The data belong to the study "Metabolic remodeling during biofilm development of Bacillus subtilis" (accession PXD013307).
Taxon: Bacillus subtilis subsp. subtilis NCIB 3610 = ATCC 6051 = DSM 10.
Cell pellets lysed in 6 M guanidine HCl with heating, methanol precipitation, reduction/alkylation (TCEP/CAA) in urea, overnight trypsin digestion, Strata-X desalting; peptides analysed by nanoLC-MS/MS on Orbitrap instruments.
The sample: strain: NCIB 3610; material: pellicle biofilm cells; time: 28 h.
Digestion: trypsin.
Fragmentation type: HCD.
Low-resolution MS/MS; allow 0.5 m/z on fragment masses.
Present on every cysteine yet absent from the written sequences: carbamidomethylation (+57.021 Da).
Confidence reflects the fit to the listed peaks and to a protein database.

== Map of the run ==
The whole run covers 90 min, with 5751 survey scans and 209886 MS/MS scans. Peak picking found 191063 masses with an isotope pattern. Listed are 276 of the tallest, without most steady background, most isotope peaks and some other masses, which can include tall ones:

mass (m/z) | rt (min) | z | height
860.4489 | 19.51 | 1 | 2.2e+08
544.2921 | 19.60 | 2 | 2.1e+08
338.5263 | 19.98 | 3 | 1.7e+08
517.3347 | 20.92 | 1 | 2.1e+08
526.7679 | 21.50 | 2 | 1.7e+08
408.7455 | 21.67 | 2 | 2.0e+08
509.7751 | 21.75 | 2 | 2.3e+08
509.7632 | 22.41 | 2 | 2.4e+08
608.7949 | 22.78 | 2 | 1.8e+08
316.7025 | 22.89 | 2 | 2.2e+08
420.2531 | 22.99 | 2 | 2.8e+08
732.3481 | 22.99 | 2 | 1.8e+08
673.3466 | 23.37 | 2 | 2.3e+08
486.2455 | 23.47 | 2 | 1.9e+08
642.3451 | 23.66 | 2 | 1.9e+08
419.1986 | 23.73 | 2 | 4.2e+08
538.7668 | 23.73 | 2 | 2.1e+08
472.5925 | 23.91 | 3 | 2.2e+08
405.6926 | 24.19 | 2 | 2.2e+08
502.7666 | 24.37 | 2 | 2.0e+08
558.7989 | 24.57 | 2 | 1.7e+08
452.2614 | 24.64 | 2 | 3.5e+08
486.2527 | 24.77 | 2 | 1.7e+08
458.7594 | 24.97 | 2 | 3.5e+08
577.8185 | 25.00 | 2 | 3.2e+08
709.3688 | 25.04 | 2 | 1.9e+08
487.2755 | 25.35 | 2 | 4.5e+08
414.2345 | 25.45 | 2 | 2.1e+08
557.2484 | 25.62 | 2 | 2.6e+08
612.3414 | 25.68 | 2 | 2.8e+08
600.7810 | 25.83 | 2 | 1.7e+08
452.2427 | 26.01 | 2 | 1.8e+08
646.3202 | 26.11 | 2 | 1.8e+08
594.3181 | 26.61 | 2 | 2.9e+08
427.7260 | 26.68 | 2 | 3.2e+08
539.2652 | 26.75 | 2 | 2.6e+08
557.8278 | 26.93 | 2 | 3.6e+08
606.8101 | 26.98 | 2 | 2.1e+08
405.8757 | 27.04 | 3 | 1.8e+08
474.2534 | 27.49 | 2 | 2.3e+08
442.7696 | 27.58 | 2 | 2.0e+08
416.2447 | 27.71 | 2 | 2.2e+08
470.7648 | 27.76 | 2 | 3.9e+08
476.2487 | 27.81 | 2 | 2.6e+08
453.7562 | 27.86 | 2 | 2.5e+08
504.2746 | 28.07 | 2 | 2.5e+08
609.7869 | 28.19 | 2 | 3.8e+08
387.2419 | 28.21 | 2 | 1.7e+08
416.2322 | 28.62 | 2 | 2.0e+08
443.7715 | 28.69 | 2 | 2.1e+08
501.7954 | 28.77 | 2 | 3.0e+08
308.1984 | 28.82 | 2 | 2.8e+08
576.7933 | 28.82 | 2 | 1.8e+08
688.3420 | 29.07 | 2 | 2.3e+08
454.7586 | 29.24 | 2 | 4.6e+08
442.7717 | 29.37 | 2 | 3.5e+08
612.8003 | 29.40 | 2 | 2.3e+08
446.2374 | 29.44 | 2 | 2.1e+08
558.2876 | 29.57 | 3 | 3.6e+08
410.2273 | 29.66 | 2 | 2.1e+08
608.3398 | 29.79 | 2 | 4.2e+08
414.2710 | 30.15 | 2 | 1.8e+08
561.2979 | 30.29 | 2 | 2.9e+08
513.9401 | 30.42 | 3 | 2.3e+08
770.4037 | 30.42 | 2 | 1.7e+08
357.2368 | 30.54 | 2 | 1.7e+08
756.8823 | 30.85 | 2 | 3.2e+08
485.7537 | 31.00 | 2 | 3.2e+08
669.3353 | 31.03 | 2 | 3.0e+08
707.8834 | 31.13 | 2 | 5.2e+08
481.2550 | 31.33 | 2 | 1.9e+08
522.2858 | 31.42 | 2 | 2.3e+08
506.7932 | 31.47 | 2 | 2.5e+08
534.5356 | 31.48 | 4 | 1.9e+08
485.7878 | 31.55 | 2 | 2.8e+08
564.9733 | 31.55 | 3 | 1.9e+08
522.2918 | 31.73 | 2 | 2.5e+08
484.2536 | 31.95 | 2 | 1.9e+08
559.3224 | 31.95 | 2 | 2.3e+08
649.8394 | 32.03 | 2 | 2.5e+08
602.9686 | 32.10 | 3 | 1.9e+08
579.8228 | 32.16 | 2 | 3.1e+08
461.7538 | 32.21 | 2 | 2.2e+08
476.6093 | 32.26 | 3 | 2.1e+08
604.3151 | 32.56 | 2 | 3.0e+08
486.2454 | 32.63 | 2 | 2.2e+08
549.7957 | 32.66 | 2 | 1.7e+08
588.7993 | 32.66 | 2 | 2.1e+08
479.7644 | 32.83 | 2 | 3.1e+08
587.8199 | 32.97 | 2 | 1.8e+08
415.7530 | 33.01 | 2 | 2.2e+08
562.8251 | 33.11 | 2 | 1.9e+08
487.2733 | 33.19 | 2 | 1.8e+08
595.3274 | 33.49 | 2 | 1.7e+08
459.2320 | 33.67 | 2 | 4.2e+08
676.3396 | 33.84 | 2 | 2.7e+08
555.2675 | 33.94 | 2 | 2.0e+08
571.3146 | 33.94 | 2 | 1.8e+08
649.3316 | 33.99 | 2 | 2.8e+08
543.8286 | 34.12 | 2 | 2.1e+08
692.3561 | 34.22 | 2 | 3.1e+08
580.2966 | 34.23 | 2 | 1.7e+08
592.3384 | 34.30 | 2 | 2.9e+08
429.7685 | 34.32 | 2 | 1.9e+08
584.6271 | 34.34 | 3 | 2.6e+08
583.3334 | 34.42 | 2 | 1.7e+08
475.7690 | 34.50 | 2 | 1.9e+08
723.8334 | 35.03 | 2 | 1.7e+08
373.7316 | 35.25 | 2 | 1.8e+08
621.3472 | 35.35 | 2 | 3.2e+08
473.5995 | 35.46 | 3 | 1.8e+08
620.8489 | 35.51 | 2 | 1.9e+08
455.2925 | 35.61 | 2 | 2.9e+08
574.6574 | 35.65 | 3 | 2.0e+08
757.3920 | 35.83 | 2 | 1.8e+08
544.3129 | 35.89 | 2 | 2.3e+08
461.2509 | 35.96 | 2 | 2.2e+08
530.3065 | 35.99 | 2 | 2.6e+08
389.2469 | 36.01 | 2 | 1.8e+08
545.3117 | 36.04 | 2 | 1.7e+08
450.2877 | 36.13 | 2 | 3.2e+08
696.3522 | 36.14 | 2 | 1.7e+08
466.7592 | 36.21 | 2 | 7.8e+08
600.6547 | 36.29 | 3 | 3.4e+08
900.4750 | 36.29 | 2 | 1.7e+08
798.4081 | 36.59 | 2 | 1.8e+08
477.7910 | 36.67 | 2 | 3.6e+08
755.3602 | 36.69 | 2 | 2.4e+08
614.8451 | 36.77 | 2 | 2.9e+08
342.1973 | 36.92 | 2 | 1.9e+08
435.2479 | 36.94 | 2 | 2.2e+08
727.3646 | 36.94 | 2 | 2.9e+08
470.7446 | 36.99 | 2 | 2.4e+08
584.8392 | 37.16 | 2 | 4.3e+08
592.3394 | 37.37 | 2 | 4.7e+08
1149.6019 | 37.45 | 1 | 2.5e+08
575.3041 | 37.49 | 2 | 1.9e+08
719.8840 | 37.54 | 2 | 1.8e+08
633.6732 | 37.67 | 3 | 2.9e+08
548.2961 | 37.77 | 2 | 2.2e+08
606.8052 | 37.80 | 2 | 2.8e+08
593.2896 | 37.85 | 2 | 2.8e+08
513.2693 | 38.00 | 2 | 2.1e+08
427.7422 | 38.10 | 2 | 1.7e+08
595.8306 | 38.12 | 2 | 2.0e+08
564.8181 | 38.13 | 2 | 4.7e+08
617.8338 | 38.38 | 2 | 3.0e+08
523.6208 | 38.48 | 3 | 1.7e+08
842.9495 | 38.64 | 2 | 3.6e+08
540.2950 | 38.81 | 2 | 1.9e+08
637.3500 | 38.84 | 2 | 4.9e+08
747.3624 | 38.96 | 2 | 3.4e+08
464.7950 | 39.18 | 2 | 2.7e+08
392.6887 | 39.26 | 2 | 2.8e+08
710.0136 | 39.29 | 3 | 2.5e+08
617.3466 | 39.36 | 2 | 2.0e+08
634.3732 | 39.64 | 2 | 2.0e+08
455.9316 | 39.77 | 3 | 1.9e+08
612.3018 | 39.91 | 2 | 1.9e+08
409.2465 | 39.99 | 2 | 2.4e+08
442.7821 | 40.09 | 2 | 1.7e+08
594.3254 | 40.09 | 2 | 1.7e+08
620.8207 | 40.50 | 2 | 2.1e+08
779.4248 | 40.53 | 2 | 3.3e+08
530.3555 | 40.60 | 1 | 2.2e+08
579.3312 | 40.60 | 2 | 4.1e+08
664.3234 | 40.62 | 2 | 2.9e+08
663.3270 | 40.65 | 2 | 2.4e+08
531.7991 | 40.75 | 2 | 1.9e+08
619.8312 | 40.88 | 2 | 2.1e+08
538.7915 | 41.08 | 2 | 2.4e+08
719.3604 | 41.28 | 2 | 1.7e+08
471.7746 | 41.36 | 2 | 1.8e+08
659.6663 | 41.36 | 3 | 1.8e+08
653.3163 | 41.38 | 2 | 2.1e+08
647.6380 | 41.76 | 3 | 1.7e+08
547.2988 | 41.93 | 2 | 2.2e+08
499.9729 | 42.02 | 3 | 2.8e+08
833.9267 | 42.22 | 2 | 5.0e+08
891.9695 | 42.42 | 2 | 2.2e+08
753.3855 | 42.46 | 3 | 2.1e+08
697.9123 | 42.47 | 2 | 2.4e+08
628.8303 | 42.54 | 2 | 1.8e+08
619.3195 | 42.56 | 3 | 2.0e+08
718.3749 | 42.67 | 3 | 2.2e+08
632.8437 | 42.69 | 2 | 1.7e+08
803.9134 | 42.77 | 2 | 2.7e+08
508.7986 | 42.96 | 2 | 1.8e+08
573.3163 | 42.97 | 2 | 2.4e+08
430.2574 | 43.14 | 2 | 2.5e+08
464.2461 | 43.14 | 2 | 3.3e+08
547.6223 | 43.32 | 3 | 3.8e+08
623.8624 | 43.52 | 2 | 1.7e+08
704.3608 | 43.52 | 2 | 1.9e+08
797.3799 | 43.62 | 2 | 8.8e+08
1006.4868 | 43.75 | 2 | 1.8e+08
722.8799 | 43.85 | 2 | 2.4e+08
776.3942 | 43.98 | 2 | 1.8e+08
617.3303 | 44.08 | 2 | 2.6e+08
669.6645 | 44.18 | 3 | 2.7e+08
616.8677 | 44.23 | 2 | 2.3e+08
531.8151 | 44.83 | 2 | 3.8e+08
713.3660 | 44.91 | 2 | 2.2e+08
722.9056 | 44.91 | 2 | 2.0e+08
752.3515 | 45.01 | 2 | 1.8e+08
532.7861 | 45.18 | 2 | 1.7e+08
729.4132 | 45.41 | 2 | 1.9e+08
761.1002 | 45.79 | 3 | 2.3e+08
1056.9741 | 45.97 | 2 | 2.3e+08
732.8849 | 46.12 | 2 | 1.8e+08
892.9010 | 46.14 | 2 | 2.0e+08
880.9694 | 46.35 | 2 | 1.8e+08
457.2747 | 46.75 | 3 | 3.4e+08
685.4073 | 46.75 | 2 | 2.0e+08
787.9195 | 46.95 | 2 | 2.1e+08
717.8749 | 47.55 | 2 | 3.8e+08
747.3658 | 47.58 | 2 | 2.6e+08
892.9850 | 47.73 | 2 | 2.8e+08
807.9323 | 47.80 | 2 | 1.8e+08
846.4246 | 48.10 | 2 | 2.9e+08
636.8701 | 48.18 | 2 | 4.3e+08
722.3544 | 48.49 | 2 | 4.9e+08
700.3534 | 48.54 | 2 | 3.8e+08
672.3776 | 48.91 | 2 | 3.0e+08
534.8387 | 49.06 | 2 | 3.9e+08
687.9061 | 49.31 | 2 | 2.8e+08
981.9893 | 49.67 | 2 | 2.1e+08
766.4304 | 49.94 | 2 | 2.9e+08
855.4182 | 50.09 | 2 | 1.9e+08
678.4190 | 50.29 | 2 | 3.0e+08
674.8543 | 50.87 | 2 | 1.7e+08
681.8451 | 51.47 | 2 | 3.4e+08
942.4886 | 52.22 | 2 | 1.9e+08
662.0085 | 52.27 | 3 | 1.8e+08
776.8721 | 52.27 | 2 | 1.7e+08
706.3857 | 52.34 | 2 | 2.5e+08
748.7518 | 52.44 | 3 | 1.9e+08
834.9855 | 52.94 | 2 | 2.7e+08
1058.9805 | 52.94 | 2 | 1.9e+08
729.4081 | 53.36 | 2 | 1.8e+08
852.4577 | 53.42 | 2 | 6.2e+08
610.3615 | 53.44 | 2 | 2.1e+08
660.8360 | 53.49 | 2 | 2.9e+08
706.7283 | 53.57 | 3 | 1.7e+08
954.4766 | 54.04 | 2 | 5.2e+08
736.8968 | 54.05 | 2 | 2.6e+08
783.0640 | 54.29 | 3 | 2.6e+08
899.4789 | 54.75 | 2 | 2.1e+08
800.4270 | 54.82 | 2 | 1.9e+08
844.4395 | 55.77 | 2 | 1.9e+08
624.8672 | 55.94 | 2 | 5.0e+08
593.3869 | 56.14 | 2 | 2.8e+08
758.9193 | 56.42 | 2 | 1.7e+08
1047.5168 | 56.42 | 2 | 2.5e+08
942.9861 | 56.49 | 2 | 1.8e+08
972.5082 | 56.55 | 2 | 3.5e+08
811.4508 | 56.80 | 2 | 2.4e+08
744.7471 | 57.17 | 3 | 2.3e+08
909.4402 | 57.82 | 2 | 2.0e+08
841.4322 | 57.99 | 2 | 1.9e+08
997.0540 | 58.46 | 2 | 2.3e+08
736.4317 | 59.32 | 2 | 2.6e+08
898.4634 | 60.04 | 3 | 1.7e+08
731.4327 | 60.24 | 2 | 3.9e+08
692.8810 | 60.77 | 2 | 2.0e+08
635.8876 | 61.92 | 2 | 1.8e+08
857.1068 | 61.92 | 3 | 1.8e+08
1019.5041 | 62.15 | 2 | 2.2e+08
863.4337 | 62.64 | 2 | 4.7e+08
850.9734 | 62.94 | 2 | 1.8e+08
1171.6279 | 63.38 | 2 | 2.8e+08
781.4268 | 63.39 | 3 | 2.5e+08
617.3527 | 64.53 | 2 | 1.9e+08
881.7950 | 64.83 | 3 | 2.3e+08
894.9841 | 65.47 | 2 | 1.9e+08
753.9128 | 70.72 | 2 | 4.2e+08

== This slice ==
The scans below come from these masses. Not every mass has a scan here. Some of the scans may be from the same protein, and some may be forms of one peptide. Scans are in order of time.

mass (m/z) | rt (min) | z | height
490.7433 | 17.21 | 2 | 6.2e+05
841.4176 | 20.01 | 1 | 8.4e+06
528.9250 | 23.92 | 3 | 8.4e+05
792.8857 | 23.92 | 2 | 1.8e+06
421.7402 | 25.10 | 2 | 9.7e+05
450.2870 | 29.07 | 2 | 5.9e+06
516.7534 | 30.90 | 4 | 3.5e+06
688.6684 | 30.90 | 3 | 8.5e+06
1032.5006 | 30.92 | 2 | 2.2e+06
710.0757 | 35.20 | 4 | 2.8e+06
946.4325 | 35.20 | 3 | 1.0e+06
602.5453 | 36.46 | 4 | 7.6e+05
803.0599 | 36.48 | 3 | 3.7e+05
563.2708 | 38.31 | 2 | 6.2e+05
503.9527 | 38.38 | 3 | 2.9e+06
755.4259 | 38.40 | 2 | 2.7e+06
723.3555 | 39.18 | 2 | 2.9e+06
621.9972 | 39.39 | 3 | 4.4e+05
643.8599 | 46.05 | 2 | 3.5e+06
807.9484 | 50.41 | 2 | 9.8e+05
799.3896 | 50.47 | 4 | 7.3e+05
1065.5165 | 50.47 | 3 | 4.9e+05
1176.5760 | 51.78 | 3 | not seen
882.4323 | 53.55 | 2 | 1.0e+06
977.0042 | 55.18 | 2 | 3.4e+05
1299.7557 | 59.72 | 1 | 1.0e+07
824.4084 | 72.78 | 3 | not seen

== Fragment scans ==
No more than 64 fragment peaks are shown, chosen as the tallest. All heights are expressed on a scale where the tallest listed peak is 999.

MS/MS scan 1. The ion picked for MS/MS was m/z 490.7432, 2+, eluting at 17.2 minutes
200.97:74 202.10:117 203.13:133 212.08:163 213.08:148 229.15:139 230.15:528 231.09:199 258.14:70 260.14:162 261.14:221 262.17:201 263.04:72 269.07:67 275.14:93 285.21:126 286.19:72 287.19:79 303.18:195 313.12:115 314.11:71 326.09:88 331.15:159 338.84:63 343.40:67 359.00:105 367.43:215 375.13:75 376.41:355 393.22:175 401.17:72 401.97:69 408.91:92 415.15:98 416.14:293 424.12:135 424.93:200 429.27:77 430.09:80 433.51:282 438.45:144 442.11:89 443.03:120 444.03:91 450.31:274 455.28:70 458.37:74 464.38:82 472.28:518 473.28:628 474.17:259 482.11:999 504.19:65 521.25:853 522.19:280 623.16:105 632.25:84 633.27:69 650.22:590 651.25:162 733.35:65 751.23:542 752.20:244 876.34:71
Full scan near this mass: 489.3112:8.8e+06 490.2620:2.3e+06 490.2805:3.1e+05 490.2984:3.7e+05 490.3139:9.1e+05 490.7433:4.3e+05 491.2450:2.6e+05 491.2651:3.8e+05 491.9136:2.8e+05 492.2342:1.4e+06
Putative IDs:
1. DNTEAFRK	99%
Source protein: Putative phage-related protein YobO (yobO, O34433)
What each peak is: 450.31 y(3), 521.25 y(4), 261.14 y(4)^2, 650.22 y(5), 751.23 y(6), 376.41 y(6)^2, 230.15 b(2), 331.15 b(3), 285.21 y(2)-18, 504.19 y(4)-17, 733.35 y(6)-18, 212.08 b(2)-18, 313.12 b(3)-18, 442.11 b(4)-18, 443.03 b(4)-17, 202.10 a(2), 303.18 y(2) or a(3), 482.11 precursor-18^2, 522.19 y(4) isotope, 651.25 y(5) isotope, 752.20 y(6) isotope

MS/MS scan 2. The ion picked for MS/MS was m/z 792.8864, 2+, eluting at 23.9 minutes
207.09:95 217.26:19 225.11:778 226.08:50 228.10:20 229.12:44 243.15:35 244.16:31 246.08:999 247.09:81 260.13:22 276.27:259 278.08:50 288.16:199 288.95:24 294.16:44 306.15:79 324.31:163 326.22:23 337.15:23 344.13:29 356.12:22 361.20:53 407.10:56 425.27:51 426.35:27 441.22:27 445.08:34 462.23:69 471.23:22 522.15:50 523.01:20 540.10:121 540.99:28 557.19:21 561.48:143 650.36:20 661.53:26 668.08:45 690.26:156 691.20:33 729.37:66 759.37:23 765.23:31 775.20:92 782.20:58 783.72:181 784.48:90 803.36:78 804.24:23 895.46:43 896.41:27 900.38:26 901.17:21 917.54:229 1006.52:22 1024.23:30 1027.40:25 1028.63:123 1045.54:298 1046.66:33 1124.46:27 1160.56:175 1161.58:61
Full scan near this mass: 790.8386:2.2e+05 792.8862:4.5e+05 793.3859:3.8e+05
Putative IDs:
1. HSVTDQNIEVTDAR	99%
Source protein: Putative phage-related protein YobO (yobO, O34433)
What each peak is: 246.08 y(2), 361.20 y(3), 462.23 y(4), 561.48 y(5), 690.26 y(6), 803.36 y(7), 917.54 y(8), 1045.54 y(9), 1160.56 y(10), 225.11 b(2), 324.31 b(3), 425.27 b(4), 540.10 b(5), 895.46 b(8), 228.10 y(2)-18, 229.12 y(2)-17, 344.13 y(3)-17, 900.38 y(8)-17, 1028.63 y(9)-17, 207.09 b(2)-18, 306.15 b(3)-18, 407.10 b(4)-18, 522.15 b(5)-18, 650.36 b(6)-18, 765.23 b(7)-17, 1006.52 b(9)-18, 783.72 precursor-18^2, 523.01 b(5)-18 isotope, 540.99 b(5) isotope, 691.20 y(6) isotope, 804.24 y(7) isotope, 896.41 b(8) isotope, 1046.66 y(9) isotope, 1161.58 y(10) isotope

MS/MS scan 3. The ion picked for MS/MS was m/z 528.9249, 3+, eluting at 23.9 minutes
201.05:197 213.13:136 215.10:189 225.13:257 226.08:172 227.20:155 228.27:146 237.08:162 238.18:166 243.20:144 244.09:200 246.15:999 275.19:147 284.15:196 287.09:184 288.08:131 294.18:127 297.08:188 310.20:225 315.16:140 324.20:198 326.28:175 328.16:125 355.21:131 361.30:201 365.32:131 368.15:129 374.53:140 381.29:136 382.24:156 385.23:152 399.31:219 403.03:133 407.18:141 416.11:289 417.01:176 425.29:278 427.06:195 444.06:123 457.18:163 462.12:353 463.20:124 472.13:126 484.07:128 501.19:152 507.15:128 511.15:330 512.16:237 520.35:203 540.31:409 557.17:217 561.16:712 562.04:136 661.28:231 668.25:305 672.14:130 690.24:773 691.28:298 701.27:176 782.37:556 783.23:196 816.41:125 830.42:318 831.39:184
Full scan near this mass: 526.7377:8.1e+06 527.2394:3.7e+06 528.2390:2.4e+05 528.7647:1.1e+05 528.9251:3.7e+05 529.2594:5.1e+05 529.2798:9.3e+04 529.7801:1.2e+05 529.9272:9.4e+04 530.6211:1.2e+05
The same neutral mass as scan 2, in a different charge state and at about the same time. Recurring here: scan 2's b(3), b(4), b(5), y(2), y(3), y(4), y(5) and y(6).
Putative IDs:
1. HSVTDQNIEVTDAR	99%
Source protein: Putative phage-related protein YobO (yobO, O34433)
What each peak is: 246.15 y(2), 361.30 y(3), 462.12 y(4), 561.16 y(5), 690.24 y(6), 225.13 b(2), 324.20 b(3), 425.29 b(4), 540.31 b(5), 668.25 b(6), 782.37 b(7), 407.18 b(4)-18, 463.20 y(4) isotope, 562.04 y(5) isotope, 691.28 y(6) isotope, 783.23 b(7) isotope

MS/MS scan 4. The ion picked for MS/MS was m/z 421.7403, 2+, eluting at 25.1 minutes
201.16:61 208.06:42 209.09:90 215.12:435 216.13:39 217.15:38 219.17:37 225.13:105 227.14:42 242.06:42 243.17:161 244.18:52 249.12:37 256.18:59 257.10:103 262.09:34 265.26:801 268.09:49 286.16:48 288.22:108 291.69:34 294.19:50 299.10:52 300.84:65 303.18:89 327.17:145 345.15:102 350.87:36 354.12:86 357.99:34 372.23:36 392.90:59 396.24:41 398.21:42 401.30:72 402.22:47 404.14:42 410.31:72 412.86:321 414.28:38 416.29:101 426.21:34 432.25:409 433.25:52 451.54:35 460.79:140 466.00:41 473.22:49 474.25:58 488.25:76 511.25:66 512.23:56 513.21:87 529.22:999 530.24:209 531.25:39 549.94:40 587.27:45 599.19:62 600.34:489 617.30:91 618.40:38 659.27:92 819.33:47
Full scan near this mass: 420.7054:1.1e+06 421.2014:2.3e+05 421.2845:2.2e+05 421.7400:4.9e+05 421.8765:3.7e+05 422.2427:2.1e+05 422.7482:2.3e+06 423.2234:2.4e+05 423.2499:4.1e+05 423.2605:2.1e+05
Putative IDs:
1. ELAPSGIR	99%
Source protein: Uncharacterized oxidoreductase YmfI (ymfI, O31767)
What each peak is: 288.22 y(2), 345.15 y(3), 432.25 y(4), 529.22 y(5), 265.26 y(5)^2, 600.34 y(6), 243.17 b(2), 327.17 y(3)-18, 414.28 y(4)-18, 511.25 y(5)-18, 225.13 b(2)-18, 215.12 a(2), 286.16 a(3), 412.86 precursor-18^2, 433.25 y(4) isotope, 530.24 y(5) isotope

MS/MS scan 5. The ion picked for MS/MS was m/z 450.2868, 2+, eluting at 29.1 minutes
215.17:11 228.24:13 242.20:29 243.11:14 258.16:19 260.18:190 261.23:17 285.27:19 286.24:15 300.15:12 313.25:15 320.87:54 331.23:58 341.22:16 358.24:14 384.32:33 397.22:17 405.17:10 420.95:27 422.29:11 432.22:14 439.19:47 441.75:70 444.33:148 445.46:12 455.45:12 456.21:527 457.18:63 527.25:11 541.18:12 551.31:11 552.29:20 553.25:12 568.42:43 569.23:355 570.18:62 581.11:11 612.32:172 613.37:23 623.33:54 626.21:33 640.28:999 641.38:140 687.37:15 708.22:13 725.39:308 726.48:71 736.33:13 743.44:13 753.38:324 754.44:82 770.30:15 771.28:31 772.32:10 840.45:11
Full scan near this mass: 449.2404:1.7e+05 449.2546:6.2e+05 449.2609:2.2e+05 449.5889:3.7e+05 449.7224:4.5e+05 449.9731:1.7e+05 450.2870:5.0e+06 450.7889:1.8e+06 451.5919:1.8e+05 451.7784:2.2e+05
Putative IDs:
1. RALDIAIK	99%
Source protein: Putative transition state regulator Abh (abh, P39758)
What each peak is: 260.18 y(2), 331.23 y(3), 444.33 y(4), 456.21 b(4), 569.23 b(5), 640.28 b(6), 753.38 b(7), 242.20 y(2)-18, 439.19 b(4)-17, 623.33 b(6)-17, 612.32 a(6), 725.39 a(7) or y(7)-18, 445.46 y(4) isotope, 457.18 b(4) isotope, 570.18 b(5) isotope, 641.38 b(6) isotope, 754.44 b(7) isotope

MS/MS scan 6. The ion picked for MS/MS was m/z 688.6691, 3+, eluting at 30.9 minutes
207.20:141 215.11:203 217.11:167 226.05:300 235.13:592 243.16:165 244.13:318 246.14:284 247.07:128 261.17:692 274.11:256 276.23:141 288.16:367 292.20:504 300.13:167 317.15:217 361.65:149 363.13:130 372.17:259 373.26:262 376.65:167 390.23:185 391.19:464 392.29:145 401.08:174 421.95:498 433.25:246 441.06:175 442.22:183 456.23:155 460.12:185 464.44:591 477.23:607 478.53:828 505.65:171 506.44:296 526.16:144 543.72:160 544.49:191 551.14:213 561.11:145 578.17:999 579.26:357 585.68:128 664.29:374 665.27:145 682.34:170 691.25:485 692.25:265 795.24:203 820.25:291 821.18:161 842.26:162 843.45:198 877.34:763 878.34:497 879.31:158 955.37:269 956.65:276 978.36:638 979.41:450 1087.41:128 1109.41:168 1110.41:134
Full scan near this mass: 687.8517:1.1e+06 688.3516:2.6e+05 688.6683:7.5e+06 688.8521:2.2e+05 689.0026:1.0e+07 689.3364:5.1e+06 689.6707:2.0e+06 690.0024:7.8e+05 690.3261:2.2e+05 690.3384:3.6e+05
Putative IDs:
1. YKPHGVCLMTGEITSENK	99%
Source protein: Putative transition state regulator Abh (abh, P39758)
What each peak is: 261.17 y(2), 390.23 y(3), 477.23 y(4), 578.17 y(5), 691.25 y(6), 820.25 y(7), 877.34 y(8), 978.36 y(9), 1109.41 y(10), 526.16 b(4), 682.34 b(6), 842.26 b(7), 421.95 b(7)^2, 955.37 b(8), 543.72 b(9)^2, 460.12 y(4)-17, 561.11 y(5)-17, 664.29 b(6)-18, 292.20 b(5)^2 or b(2), 372.17 b(3)-17 or y(3)-18, 579.26 y(5) isotope, 692.25 y(6) isotope, 821.18 y(7) isotope, 878.34 y(8) isotope, 979.41 y(9) isotope, 1110.41 y(10) isotope

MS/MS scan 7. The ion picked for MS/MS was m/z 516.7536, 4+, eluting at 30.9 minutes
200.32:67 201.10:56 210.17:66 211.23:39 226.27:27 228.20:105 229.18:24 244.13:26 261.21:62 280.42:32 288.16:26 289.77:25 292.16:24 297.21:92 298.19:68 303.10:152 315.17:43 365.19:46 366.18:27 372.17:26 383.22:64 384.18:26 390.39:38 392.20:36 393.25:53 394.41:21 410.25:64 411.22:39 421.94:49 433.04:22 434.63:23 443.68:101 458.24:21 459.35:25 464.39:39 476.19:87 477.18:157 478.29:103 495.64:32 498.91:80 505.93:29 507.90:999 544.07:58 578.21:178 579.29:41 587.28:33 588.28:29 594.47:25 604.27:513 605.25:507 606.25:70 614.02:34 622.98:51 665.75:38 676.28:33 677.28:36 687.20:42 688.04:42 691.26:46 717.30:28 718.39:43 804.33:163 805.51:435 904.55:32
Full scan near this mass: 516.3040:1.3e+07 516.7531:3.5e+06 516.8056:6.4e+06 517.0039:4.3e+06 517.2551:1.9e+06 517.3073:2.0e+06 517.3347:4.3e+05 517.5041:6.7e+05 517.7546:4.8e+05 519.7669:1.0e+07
Same neutral mass as scan 6, at another charge and at about the same time. The peaks in common include that scan's y(2), y(4), y(5) and y(6).
Putative IDs:
1. YKPHGVCLMTGEITSENK	99%
Source protein: Putative transition state regulator Abh (abh, P39758)
What each peak is: 261.21 y(2), 477.18 y(4), 578.21 y(5), 691.26 y(6), 579.29 y(5) isotope

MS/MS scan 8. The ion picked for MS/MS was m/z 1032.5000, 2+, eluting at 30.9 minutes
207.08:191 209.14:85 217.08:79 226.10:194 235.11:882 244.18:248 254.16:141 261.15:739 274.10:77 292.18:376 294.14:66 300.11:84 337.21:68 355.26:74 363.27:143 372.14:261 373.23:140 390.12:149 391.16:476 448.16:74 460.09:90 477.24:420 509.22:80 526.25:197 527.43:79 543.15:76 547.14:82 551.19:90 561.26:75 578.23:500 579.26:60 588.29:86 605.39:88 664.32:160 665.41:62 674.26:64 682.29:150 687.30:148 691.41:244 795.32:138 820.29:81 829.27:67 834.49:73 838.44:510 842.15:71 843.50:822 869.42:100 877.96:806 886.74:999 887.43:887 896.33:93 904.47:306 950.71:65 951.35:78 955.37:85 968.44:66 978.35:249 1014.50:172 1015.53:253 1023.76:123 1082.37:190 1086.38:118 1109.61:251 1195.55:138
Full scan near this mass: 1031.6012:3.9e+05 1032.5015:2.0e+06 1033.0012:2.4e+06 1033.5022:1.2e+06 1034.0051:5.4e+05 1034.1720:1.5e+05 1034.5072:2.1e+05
Same neutral mass as scan 6, at another charge and at about the same time. Recurring here: that scan's y(2), y(3), y(4), y(5), y(6), y(7), y(9) and y(10).
Putative IDs:
1. YKPHGVCLMTGEITSENK	99%
Source protein: Putative transition state regulator Abh (abh, P39758)
What each peak is: 261.15 y(2), 390.12 y(3), 477.24 y(4), 578.23 y(5), 691.41 y(6), 820.29 y(7), 978.35 y(9), 1109.61 y(10), 838.44 y(15)^2, 886.74 y(16)^2, 292.18 b(2), 526.25 b(4), 682.29 b(6), 955.37 b(8), 1086.38 b(9), 687.30 b(12)^2, 244.18 y(2)-17, 561.26 y(5)-17, 674.26 y(6)-17, 274.10 b(2)-18, 509.22 b(4)-17, 664.32 b(6)-18, 372.14 b(3)-17 or y(3)-18, 1023.76 precursor-18^2, 527.43 b(4) isotope, 579.26 y(5) isotope

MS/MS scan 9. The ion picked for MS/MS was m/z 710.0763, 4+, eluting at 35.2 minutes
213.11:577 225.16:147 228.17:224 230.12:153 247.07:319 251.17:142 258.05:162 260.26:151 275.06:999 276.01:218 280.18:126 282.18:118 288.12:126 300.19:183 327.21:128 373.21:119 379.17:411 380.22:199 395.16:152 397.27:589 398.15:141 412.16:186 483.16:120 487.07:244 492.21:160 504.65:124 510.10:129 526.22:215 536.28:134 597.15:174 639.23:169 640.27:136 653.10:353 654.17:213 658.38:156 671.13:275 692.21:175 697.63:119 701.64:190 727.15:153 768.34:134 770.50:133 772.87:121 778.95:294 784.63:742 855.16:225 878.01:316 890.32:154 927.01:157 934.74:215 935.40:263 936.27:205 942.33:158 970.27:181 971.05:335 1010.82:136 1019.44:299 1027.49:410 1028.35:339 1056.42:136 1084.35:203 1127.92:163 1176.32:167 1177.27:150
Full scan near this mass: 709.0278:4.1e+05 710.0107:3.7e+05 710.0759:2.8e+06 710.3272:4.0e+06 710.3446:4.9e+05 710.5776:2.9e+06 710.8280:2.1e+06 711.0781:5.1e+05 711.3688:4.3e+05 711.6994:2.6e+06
Putative IDs:
1. NCPDPSLNANSQSHPEFSSELEHIK	99%
Source protein: Putative phage-related protein YobO (yobO, O34433)
What each peak is: 260.26 y(2), 397.27 y(3), 526.22 y(4), 639.23 y(5), 768.34 y(6), 942.33 y(8), 658.38 y(11)^2, 727.15 y(12)^2, 770.50 y(13)^2, 878.01 y(15)^2, 935.40 y(16)^2, 970.27 y(17)^2, 1027.49 y(18)^2, 1084.35 y(19)^2, 1127.92 y(20)^2, 1176.32 y(21)^2, 784.63 y(21)^3, 275.06 b(2), 487.07 b(4), 671.13 b(6), 379.17 y(3)-18, 258.05 b(2)-17, 653.10 b(6)-18, 247.07 a(2), 855.16 y(23)^3 or y(7), 398.15 y(3) isotope

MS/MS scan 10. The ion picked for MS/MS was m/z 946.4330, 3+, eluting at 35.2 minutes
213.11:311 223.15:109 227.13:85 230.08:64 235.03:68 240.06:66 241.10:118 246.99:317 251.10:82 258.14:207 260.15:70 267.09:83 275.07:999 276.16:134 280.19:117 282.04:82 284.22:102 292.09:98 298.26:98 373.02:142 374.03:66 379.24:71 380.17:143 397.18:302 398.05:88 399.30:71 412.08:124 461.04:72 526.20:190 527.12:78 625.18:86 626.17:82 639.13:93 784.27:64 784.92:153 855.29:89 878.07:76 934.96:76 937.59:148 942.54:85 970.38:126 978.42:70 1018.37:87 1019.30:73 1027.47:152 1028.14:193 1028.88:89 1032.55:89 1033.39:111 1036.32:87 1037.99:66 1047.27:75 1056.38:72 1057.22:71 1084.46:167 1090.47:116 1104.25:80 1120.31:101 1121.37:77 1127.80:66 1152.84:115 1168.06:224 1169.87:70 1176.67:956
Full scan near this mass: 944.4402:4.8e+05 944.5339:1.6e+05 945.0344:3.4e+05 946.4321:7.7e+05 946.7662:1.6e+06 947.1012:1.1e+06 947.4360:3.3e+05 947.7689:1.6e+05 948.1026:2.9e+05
Same neutral mass as scan 9, in a different charge state and at about the same time. Recurring here: scan 9's y(5), y(8), y(15)^2, y(16)^2, y(17)^2, y(18)^2, y(19)^2 and y(20)^2.
Putative IDs:
1. NCPDPSLNANSQSHPEFSSELEHIK	99%
Source protein: Putative phage-related protein YobO (yobO, O34433)
What each peak is: 260.15 y(2), 397.18 y(3), 526.20 y(4), 639.13 y(5), 942.54 y(8), 878.07 y(15)^2, 934.96 y(16)^2, 970.38 y(17)^2, 1027.47 y(18)^2, 1084.46 y(19)^2, 1127.80 y(20)^2, 275.07 b(2), 784.27 b(7), 379.24 y(3)-18, 380.17 y(3)-17, 246.99 a(2), 855.29 y(7) or y(23)^3, 398.05 y(3) isotope, 527.12 y(4) isotope

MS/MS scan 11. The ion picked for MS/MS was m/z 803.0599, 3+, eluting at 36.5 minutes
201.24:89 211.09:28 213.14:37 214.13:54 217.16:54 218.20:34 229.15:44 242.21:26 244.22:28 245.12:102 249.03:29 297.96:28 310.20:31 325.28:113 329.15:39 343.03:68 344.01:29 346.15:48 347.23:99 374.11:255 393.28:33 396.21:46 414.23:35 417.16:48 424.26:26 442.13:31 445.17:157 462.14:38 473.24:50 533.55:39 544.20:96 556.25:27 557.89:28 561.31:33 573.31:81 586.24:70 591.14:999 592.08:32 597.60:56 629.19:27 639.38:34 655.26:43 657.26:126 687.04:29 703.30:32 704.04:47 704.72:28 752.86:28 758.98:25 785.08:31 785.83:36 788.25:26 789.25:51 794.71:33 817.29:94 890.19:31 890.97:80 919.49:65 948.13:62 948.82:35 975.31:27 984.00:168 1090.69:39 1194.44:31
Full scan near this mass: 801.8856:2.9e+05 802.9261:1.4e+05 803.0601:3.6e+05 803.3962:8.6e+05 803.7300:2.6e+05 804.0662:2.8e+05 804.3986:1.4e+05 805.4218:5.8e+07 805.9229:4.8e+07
Putative IDs:
1. EVNVADFGAVPDGRDNTEAFRK	99%
Source protein: Putative phage-related protein YobO (yobO, O34433)
What each peak is: 703.30 y(12)^2, 752.86 y(13)^2, 817.29 y(15)^2, 948.13 y(17)^2, 229.15 b(2), 343.03 b(3), 442.13 b(4), 211.09 b(2)-18, 325.28 b(3)-18, 201.24 a(2)

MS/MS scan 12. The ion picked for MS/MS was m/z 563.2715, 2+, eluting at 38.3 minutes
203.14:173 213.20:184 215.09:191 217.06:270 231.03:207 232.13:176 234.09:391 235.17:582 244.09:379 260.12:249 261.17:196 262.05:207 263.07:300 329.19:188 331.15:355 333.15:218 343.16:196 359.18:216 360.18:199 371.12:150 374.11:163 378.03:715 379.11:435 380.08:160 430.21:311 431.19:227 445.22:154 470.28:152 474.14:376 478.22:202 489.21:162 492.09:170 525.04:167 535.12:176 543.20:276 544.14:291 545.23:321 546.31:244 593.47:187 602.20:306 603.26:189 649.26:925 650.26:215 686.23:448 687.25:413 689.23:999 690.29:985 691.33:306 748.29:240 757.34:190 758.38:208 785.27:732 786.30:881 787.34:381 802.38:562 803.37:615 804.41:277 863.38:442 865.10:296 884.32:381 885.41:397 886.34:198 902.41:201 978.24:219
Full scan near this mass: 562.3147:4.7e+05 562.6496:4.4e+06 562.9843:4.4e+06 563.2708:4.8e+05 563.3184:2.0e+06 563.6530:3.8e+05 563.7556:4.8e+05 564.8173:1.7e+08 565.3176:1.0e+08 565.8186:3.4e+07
Putative IDs:
1. FDDVGNVFGR	99%
Source protein: Allantoate amidohydrolase (pucF, O32149)
What each peak is: 478.22 y(4), 649.26 y(6), 748.29 y(7), 863.38 y(8), 263.07 b(2), 378.03 b(3), 215.09 y(2)-17, 235.17 a(2), 650.26 y(6) isotope

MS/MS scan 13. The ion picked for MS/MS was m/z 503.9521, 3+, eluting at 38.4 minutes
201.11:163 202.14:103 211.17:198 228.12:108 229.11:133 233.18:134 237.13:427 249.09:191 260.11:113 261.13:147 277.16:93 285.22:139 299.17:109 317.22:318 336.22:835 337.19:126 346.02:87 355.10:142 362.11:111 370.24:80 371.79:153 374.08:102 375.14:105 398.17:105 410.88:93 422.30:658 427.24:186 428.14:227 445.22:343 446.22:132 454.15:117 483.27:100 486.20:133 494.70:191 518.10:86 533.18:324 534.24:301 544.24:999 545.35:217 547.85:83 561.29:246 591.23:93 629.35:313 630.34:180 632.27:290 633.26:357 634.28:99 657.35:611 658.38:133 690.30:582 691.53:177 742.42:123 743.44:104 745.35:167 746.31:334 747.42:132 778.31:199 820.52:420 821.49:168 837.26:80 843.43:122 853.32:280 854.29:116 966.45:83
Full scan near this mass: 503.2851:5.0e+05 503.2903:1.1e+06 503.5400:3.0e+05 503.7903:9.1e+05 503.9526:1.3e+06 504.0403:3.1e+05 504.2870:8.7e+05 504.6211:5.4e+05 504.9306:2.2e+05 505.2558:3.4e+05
Putative IDs:
1. VHVPAGEYLVQGIK	99%
Source protein: Putative phage-related protein YobO (yobO, O34433)
What each peak is: 260.11 y(2), 317.22 y(3), 445.22 y(4), 544.24 y(5), 657.35 y(6), 820.52 y(7), 410.88 y(7)^2, 237.13 b(2), 336.22 b(3), 561.29 b(6), 690.30 b(7), 853.32 b(8), 966.45 b(9), 533.18 b(10)^2, 299.17 y(3)-18, 486.20 b(5)-18, 427.24 b(8)^2 or y(4)-18, 446.22 y(4) isotope, 545.35 y(5) isotope, 658.38 y(6) isotope, 821.49 y(7) isotope, 854.29 b(8) isotope

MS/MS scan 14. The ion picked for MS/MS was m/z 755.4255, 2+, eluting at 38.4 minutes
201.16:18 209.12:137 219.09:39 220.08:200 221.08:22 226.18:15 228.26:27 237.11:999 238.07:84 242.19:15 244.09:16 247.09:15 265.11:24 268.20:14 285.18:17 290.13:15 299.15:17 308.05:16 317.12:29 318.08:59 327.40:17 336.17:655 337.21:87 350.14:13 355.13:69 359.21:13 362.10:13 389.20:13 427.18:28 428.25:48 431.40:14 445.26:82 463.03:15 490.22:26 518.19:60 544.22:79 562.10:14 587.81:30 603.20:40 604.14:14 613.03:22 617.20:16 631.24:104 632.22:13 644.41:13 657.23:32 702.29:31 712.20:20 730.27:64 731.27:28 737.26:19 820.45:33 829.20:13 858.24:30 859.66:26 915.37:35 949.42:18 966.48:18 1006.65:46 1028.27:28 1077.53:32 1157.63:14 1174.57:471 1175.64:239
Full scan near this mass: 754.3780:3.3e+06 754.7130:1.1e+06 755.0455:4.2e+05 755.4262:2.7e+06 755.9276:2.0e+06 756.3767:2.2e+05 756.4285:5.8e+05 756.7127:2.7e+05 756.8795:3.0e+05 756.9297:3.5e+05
The same neutral mass as scan 13, in a different charge state and at about the same time. The peaks in common include that scan's b(2), b(3), b(9), y(3), y(4) and y(7).
Putative IDs:
1. VHVPAGEYLVQGIK	99%
Source protein: Putative phage-related protein YobO (yobO, O34433)
What each peak is: 317.12 y(3), 445.26 y(4), 820.45 y(7), 1006.65 y(9), 1077.53 y(10), 1174.57 y(11), 587.81 y(11)^2, 237.11 b(2), 336.17 b(3), 966.48 b(9), 428.25 y(4)-17, 219.09 b(2)-18, 220.08 b(2)-17, 318.08 b(3)-18, 209.12 a(2), 1175.64 y(11) isotope

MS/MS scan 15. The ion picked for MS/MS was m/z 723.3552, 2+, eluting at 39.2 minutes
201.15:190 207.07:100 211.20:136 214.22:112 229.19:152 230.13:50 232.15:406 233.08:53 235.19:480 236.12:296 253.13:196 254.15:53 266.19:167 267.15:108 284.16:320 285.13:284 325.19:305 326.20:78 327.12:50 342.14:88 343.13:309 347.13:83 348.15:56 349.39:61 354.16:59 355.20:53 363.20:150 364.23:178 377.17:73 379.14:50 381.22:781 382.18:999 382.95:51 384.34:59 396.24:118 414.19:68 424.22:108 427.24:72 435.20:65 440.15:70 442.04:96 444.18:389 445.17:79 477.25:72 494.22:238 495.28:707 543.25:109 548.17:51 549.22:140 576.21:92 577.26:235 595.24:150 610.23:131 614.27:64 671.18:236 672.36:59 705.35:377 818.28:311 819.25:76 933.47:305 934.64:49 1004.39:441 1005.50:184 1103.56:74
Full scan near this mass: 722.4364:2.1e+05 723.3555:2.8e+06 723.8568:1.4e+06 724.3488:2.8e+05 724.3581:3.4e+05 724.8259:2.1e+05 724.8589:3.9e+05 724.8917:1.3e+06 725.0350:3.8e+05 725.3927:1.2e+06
Compared with scan 11, the neutral mass is about 961.46 Da lighter. Recurring here: that scan's b(2), b(3) and b(4).
Putative IDs:
1. EVNVADFGAVPDGR	99%
Source protein: Putative phage-related protein YobO (yobO, O34433)
What each peak is: 232.15 y(2), 347.13 y(3), 444.18 y(4), 543.25 y(5), 614.27 y(6), 671.18 y(7), 818.28 y(8), 933.47 y(9), 1004.39 y(10), 1103.56 y(11), 229.19 b(2), 343.13 b(3), 442.04 b(4), 214.22 y(2)-18, 427.24 y(4)-17, 211.20 b(2)-18, 325.19 b(3)-18, 424.22 b(4)-18, 495.28 b(5)-18, 610.23 b(6)-18, 201.15 a(2), 414.19 a(4), 445.17 y(4) isotope, 672.36 y(7) isotope, 819.25 y(8) isotope, 934.64 y(9) isotope, 1005.50 y(10) isotope

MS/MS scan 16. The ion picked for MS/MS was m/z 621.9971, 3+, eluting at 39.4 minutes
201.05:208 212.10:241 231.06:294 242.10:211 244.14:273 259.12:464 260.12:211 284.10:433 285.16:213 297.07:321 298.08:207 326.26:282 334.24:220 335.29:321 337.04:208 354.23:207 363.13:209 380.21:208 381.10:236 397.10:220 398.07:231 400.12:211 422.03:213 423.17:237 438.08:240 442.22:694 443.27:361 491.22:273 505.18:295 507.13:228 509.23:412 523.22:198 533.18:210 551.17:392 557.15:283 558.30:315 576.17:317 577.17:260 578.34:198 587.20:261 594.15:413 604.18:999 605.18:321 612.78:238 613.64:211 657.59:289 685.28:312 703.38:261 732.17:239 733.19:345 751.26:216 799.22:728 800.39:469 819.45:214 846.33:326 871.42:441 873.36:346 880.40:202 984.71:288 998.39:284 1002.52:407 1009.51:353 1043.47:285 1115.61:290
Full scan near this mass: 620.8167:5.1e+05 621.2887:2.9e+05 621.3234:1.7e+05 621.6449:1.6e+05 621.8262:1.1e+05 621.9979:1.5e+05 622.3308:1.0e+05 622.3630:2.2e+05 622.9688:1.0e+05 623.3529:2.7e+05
Putative IDs:
1. LIGPGITTIAQPSHDMGR	90%
Source protein: HTH-type transcriptional regulator KdgR (kdgR, P50844)
What each peak is: 363.13 y(3), 799.22 y(7), 400.12 y(7)^2, 998.39 y(9), 657.59 y(12)^2, 819.45 y(16)^2, 284.10 b(3), 381.10 b(4), 438.08 b(5), 551.17 b(6), 751.26 b(15)^2, 523.22 a(6), 533.18 b(11)^2 or b(6)-18, 800.39 y(7) isotope

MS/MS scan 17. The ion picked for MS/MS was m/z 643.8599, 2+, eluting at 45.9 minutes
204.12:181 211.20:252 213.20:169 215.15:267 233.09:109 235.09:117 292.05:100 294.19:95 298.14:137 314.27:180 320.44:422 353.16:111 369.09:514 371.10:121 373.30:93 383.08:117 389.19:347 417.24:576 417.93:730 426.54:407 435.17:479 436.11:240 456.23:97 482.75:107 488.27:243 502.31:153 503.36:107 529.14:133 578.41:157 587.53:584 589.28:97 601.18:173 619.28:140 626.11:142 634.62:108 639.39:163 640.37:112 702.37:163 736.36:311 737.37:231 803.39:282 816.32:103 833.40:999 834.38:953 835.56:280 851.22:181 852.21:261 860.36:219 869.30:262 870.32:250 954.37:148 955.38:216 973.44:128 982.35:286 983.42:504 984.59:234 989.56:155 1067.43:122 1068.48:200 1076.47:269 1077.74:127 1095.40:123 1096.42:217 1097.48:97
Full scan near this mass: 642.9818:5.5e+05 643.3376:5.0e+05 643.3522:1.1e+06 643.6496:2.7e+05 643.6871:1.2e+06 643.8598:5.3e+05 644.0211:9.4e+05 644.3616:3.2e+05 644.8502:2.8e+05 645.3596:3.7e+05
Putative IDs:
1. LPSWTTIVGQGK	99%
Source protein: Putative phage-related protein YobO (yobO, O34433)
What each peak is: 204.12 y(2), 389.19 y(4), 488.27 y(5), 702.37 y(7), 803.39 y(8), 989.56 y(9), 1076.47 y(10), 587.53 y(11)^2, 211.20 b(2), 298.14 b(3), 371.10 y(4)-18, 456.23 a(4)

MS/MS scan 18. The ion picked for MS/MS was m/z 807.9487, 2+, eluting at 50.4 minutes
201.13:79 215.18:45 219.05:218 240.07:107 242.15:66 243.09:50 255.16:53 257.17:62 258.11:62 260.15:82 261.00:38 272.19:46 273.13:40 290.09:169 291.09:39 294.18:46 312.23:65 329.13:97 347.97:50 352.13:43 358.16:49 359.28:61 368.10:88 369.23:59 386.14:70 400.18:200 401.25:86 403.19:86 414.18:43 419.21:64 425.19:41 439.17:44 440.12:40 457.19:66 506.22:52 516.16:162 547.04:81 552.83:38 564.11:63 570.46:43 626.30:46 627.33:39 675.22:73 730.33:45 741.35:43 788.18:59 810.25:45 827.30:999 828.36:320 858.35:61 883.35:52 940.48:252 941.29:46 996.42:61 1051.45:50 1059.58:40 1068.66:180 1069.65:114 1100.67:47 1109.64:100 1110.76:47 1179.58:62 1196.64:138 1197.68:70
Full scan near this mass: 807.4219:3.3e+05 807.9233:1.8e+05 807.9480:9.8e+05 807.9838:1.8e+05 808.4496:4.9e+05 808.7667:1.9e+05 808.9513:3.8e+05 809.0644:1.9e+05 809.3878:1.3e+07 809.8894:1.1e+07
Putative IDs:
1. AFAEQQIPTILIDR	99%
Source protein: HTH-type transcriptional regulator KdgR (kdgR, P50844)
What each peak is: 403.19 y(3), 516.16 y(4), 730.33 y(6), 827.30 y(7), 414.18 y(7)^2, 940.48 y(8), 1068.66 y(9), 1196.64 y(10), 219.05 b(2), 419.21 b(4), 547.04 b(5), 675.22 b(6), 386.14 y(3)-17, 1179.58 y(10)-17, 201.13 b(2)-18, 290.09 y(2) or b(3), 828.36 y(7) isotope, 941.29 y(8) isotope, 1069.65 y(9) isotope, 1197.68 y(10) isotope

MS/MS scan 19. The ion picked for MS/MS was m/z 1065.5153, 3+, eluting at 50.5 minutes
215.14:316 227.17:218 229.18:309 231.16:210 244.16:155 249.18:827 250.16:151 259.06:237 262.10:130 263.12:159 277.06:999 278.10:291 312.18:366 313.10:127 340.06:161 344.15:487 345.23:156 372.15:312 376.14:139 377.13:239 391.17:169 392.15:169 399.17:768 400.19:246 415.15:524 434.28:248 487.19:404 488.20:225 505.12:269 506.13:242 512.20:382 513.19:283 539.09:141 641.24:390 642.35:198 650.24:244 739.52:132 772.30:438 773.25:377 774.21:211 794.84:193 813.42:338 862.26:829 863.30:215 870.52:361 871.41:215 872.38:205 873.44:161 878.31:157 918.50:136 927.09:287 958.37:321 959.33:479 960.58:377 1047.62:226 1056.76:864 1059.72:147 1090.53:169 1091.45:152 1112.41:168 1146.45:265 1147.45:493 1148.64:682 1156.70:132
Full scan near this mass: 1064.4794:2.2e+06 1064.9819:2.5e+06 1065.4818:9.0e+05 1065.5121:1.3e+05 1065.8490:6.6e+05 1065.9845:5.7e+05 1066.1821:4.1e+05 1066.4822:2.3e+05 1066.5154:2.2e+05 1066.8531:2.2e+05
Putative IDs:
1. DVEAINAGLHGIDITSPTYDHLPDTDWTK	90%
Source protein: Putative phage-related protein YobO (yobO, O34433)
What each peak is: 434.28 y(3), 650.24 y(5), 862.26 y(7), 1112.41 y(9), 1156.70 y(20)^2, 215.14 b(2), 344.15 b(3), 415.15 b(4), 231.16 y(2)-17, 794.84 y(13)^2 or b(16)-18^2, 863.30 y(7) isotope

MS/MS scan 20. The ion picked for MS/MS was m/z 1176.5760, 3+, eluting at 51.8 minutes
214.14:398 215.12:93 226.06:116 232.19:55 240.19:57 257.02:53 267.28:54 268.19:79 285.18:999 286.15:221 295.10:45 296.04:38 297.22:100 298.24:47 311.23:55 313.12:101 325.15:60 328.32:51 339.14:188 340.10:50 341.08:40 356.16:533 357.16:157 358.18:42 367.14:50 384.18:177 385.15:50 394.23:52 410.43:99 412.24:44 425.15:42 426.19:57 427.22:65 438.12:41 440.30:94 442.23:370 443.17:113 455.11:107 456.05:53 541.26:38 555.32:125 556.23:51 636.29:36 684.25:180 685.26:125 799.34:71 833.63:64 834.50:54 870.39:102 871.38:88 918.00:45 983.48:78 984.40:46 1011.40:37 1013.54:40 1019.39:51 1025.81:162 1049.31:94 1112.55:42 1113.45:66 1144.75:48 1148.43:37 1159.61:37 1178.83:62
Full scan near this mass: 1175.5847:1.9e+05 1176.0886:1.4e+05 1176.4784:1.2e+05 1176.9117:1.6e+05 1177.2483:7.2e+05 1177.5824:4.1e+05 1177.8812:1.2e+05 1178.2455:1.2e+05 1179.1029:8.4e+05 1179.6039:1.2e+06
Putative IDs:
1. VNAVAPGAVDTNMMNQFTPAEKEEIADEIPIGR	90%
Source protein: Uncharacterized oxidoreductase YmfI (ymfI, O31767)
What each peak is: 232.19 y(2), 442.23 y(4), 555.32 y(5), 684.25 y(6), 799.34 y(7), 870.39 y(8), 983.48 y(9), 1112.55 y(10), 1144.75 y(20)^2, 214.14 b(2), 285.18 b(3), 384.18 b(4), 455.11 b(5), 367.14 b(4)-17, 257.02 a(3), 356.16 a(4), 385.15 b(4) isotope, 443.17 y(4) isotope, 556.23 y(5) isotope, 984.40 y(9) isotope

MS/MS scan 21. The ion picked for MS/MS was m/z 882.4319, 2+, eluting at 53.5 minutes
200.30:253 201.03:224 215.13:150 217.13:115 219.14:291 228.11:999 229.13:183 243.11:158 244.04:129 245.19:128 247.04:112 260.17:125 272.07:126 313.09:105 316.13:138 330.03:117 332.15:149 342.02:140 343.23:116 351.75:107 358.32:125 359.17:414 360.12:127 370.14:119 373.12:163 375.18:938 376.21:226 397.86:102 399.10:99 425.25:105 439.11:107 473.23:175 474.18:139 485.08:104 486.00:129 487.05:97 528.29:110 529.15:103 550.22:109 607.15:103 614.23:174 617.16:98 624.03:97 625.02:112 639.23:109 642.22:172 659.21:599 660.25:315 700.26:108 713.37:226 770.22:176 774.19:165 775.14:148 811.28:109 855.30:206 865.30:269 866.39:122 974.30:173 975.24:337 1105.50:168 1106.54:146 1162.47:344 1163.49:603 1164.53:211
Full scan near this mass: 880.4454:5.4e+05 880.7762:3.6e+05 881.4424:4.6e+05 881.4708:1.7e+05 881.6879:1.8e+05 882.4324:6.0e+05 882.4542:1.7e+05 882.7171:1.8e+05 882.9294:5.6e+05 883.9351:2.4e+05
Putative IDs:
1. NIFVQGMSLDWNPSR	99%
Source protein: Putative phage-related protein YobO (yobO, O34433)
What each peak is: 359.17 y(3), 473.23 y(4), 659.21 y(5), 774.19 y(6), 974.30 y(8), 1162.47 y(10), 228.11 b(2), 375.18 b(3), 642.22 y(5)-17 or b(6)-17, 1105.50 y(9) or b(10), 360.12 y(3) isotope, 376.21 b(3) isotope, 660.25 y(5) isotope

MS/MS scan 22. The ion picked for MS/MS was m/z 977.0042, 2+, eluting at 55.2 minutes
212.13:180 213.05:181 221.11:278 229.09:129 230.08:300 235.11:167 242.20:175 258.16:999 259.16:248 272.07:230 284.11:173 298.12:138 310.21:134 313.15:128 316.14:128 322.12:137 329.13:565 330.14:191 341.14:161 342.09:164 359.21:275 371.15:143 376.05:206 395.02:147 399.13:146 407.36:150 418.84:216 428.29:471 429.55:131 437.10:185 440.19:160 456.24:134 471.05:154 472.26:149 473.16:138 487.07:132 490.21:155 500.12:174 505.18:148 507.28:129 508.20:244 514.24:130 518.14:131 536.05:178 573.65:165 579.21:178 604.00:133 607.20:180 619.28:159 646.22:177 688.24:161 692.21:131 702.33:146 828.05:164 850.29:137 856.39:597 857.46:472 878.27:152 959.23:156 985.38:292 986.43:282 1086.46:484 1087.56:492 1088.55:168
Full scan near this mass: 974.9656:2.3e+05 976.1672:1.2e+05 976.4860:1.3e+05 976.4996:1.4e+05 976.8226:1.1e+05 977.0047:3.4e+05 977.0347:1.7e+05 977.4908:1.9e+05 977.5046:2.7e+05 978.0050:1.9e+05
Putative IDs:
1. GYTDVALFTEPISSISPR	99%
Source protein: HTH-type transcriptional regulator KdgR (kdgR, P50844)
What each peak is: 272.07 y(2), 359.21 y(3), 646.22 y(6), 856.39 y(8), 985.38 y(9), 1086.46 y(10), 221.11 b(2), 322.12 b(3), 437.10 b(4), 536.05 b(5), 607.20 b(6), 341.14 y(3)-18, 342.09 y(3)-17, 518.14 b(5)-18, 702.33 b(7)-18, 508.20 a(5), 579.21 a(6), 692.21 a(7)

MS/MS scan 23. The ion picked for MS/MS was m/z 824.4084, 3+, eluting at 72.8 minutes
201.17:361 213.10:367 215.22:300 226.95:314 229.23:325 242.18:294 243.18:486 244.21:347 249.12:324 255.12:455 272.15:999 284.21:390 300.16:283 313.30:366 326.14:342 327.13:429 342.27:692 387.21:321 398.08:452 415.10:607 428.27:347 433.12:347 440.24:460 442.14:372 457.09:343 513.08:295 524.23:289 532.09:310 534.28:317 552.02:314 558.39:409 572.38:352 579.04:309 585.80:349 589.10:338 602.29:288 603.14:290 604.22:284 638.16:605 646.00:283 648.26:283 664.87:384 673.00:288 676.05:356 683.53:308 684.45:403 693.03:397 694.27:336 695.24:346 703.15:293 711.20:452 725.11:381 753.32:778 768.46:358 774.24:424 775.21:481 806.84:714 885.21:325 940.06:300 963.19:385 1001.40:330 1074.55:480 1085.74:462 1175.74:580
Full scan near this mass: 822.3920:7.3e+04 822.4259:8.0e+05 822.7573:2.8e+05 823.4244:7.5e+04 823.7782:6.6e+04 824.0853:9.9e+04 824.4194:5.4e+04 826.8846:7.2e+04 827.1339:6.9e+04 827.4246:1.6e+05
Putative IDs: unassigned

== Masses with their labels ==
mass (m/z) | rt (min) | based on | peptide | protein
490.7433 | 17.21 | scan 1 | DNTEAFRK | yobO
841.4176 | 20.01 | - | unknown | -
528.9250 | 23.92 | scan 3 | HSVTDQNIEVTDAR | yobO
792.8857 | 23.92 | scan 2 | HSVTDQNIEVTDAR | yobO
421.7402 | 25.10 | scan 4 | ELAPSGIR | ymfI
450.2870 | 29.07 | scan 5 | RALDIAIK | abh
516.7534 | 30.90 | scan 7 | YKPHGVCLMTGEITSENK | abh
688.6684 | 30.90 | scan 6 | YKPHGVCLMTGEITSENK | abh
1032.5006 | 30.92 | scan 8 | YKPHGVCLMTGEITSENK | abh
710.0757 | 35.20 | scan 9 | NCPDPSLNANSQSHPEFSSELEHIK | yobO
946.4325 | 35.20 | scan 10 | NCPDPSLNANSQSHPEFSSELEHIK | yobO
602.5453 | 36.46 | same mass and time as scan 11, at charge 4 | EVNVADFGAVPDGRDNTEAFRK | yobO
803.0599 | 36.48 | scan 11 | EVNVADFGAVPDGRDNTEAFRK | yobO
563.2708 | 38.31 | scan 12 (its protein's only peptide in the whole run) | FDDVGNVFGR | pucF (rests on one peptide)
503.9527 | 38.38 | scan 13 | VHVPAGEYLVQGIK | yobO
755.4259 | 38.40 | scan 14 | VHVPAGEYLVQGIK | yobO
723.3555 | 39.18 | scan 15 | EVNVADFGAVPDGR | yobO
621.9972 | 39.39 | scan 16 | LIGPGITTIAQPSHDMGR | kdgR
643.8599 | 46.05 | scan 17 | LPSWTTIVGQGK | yobO
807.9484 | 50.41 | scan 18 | AFAEQQIPTILIDR | kdgR
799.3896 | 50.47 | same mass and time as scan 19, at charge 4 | DVEAINAGLHGIDITSPTYDHLPDTDWTK | yobO
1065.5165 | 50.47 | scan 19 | DVEAINAGLHGIDITSPTYDHLPDTDWTK | yobO
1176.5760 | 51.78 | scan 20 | VNAVAPGAVDTNMMNQFTPAEKEEIADEIPIGR | ymfI
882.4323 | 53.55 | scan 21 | NIFVQGMSLDWNPSR | yobO
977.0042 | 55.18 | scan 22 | GYTDVALFTEPISSISPR | kdgR
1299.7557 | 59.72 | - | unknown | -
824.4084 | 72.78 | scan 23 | unknown | -

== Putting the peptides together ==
- Scans 1, 2, 3, 9, 10, 11, 13, 14, 15, 17, 19 and 21: 9 peptides of Putative phage-related protein YobO (yobO, O34433). These scans cover residues 6-30, 39-52, 81-102, 111-136, 165-179 and 206-234 of its 806 residues.
- Scans 4 and 20: 2 peptides of Uncharacterized oxidoreductase YmfI (ymfI, O31767). These scans cover residues 167-207 of its 242 residues.
- Scans 5, 6, 7 and 8: 2 peptides of Putative transition state regulator Abh (abh, P39758). These scans cover residues 24-31 and 48-65 of its 92 residues.
- Scans 16, 18 and 22: 3 peptides of HTH-type transcriptional regulator KdgR (kdgR, P50844). These scans cover residues 141-154, 183-200 and 290-307 of its 339 residues.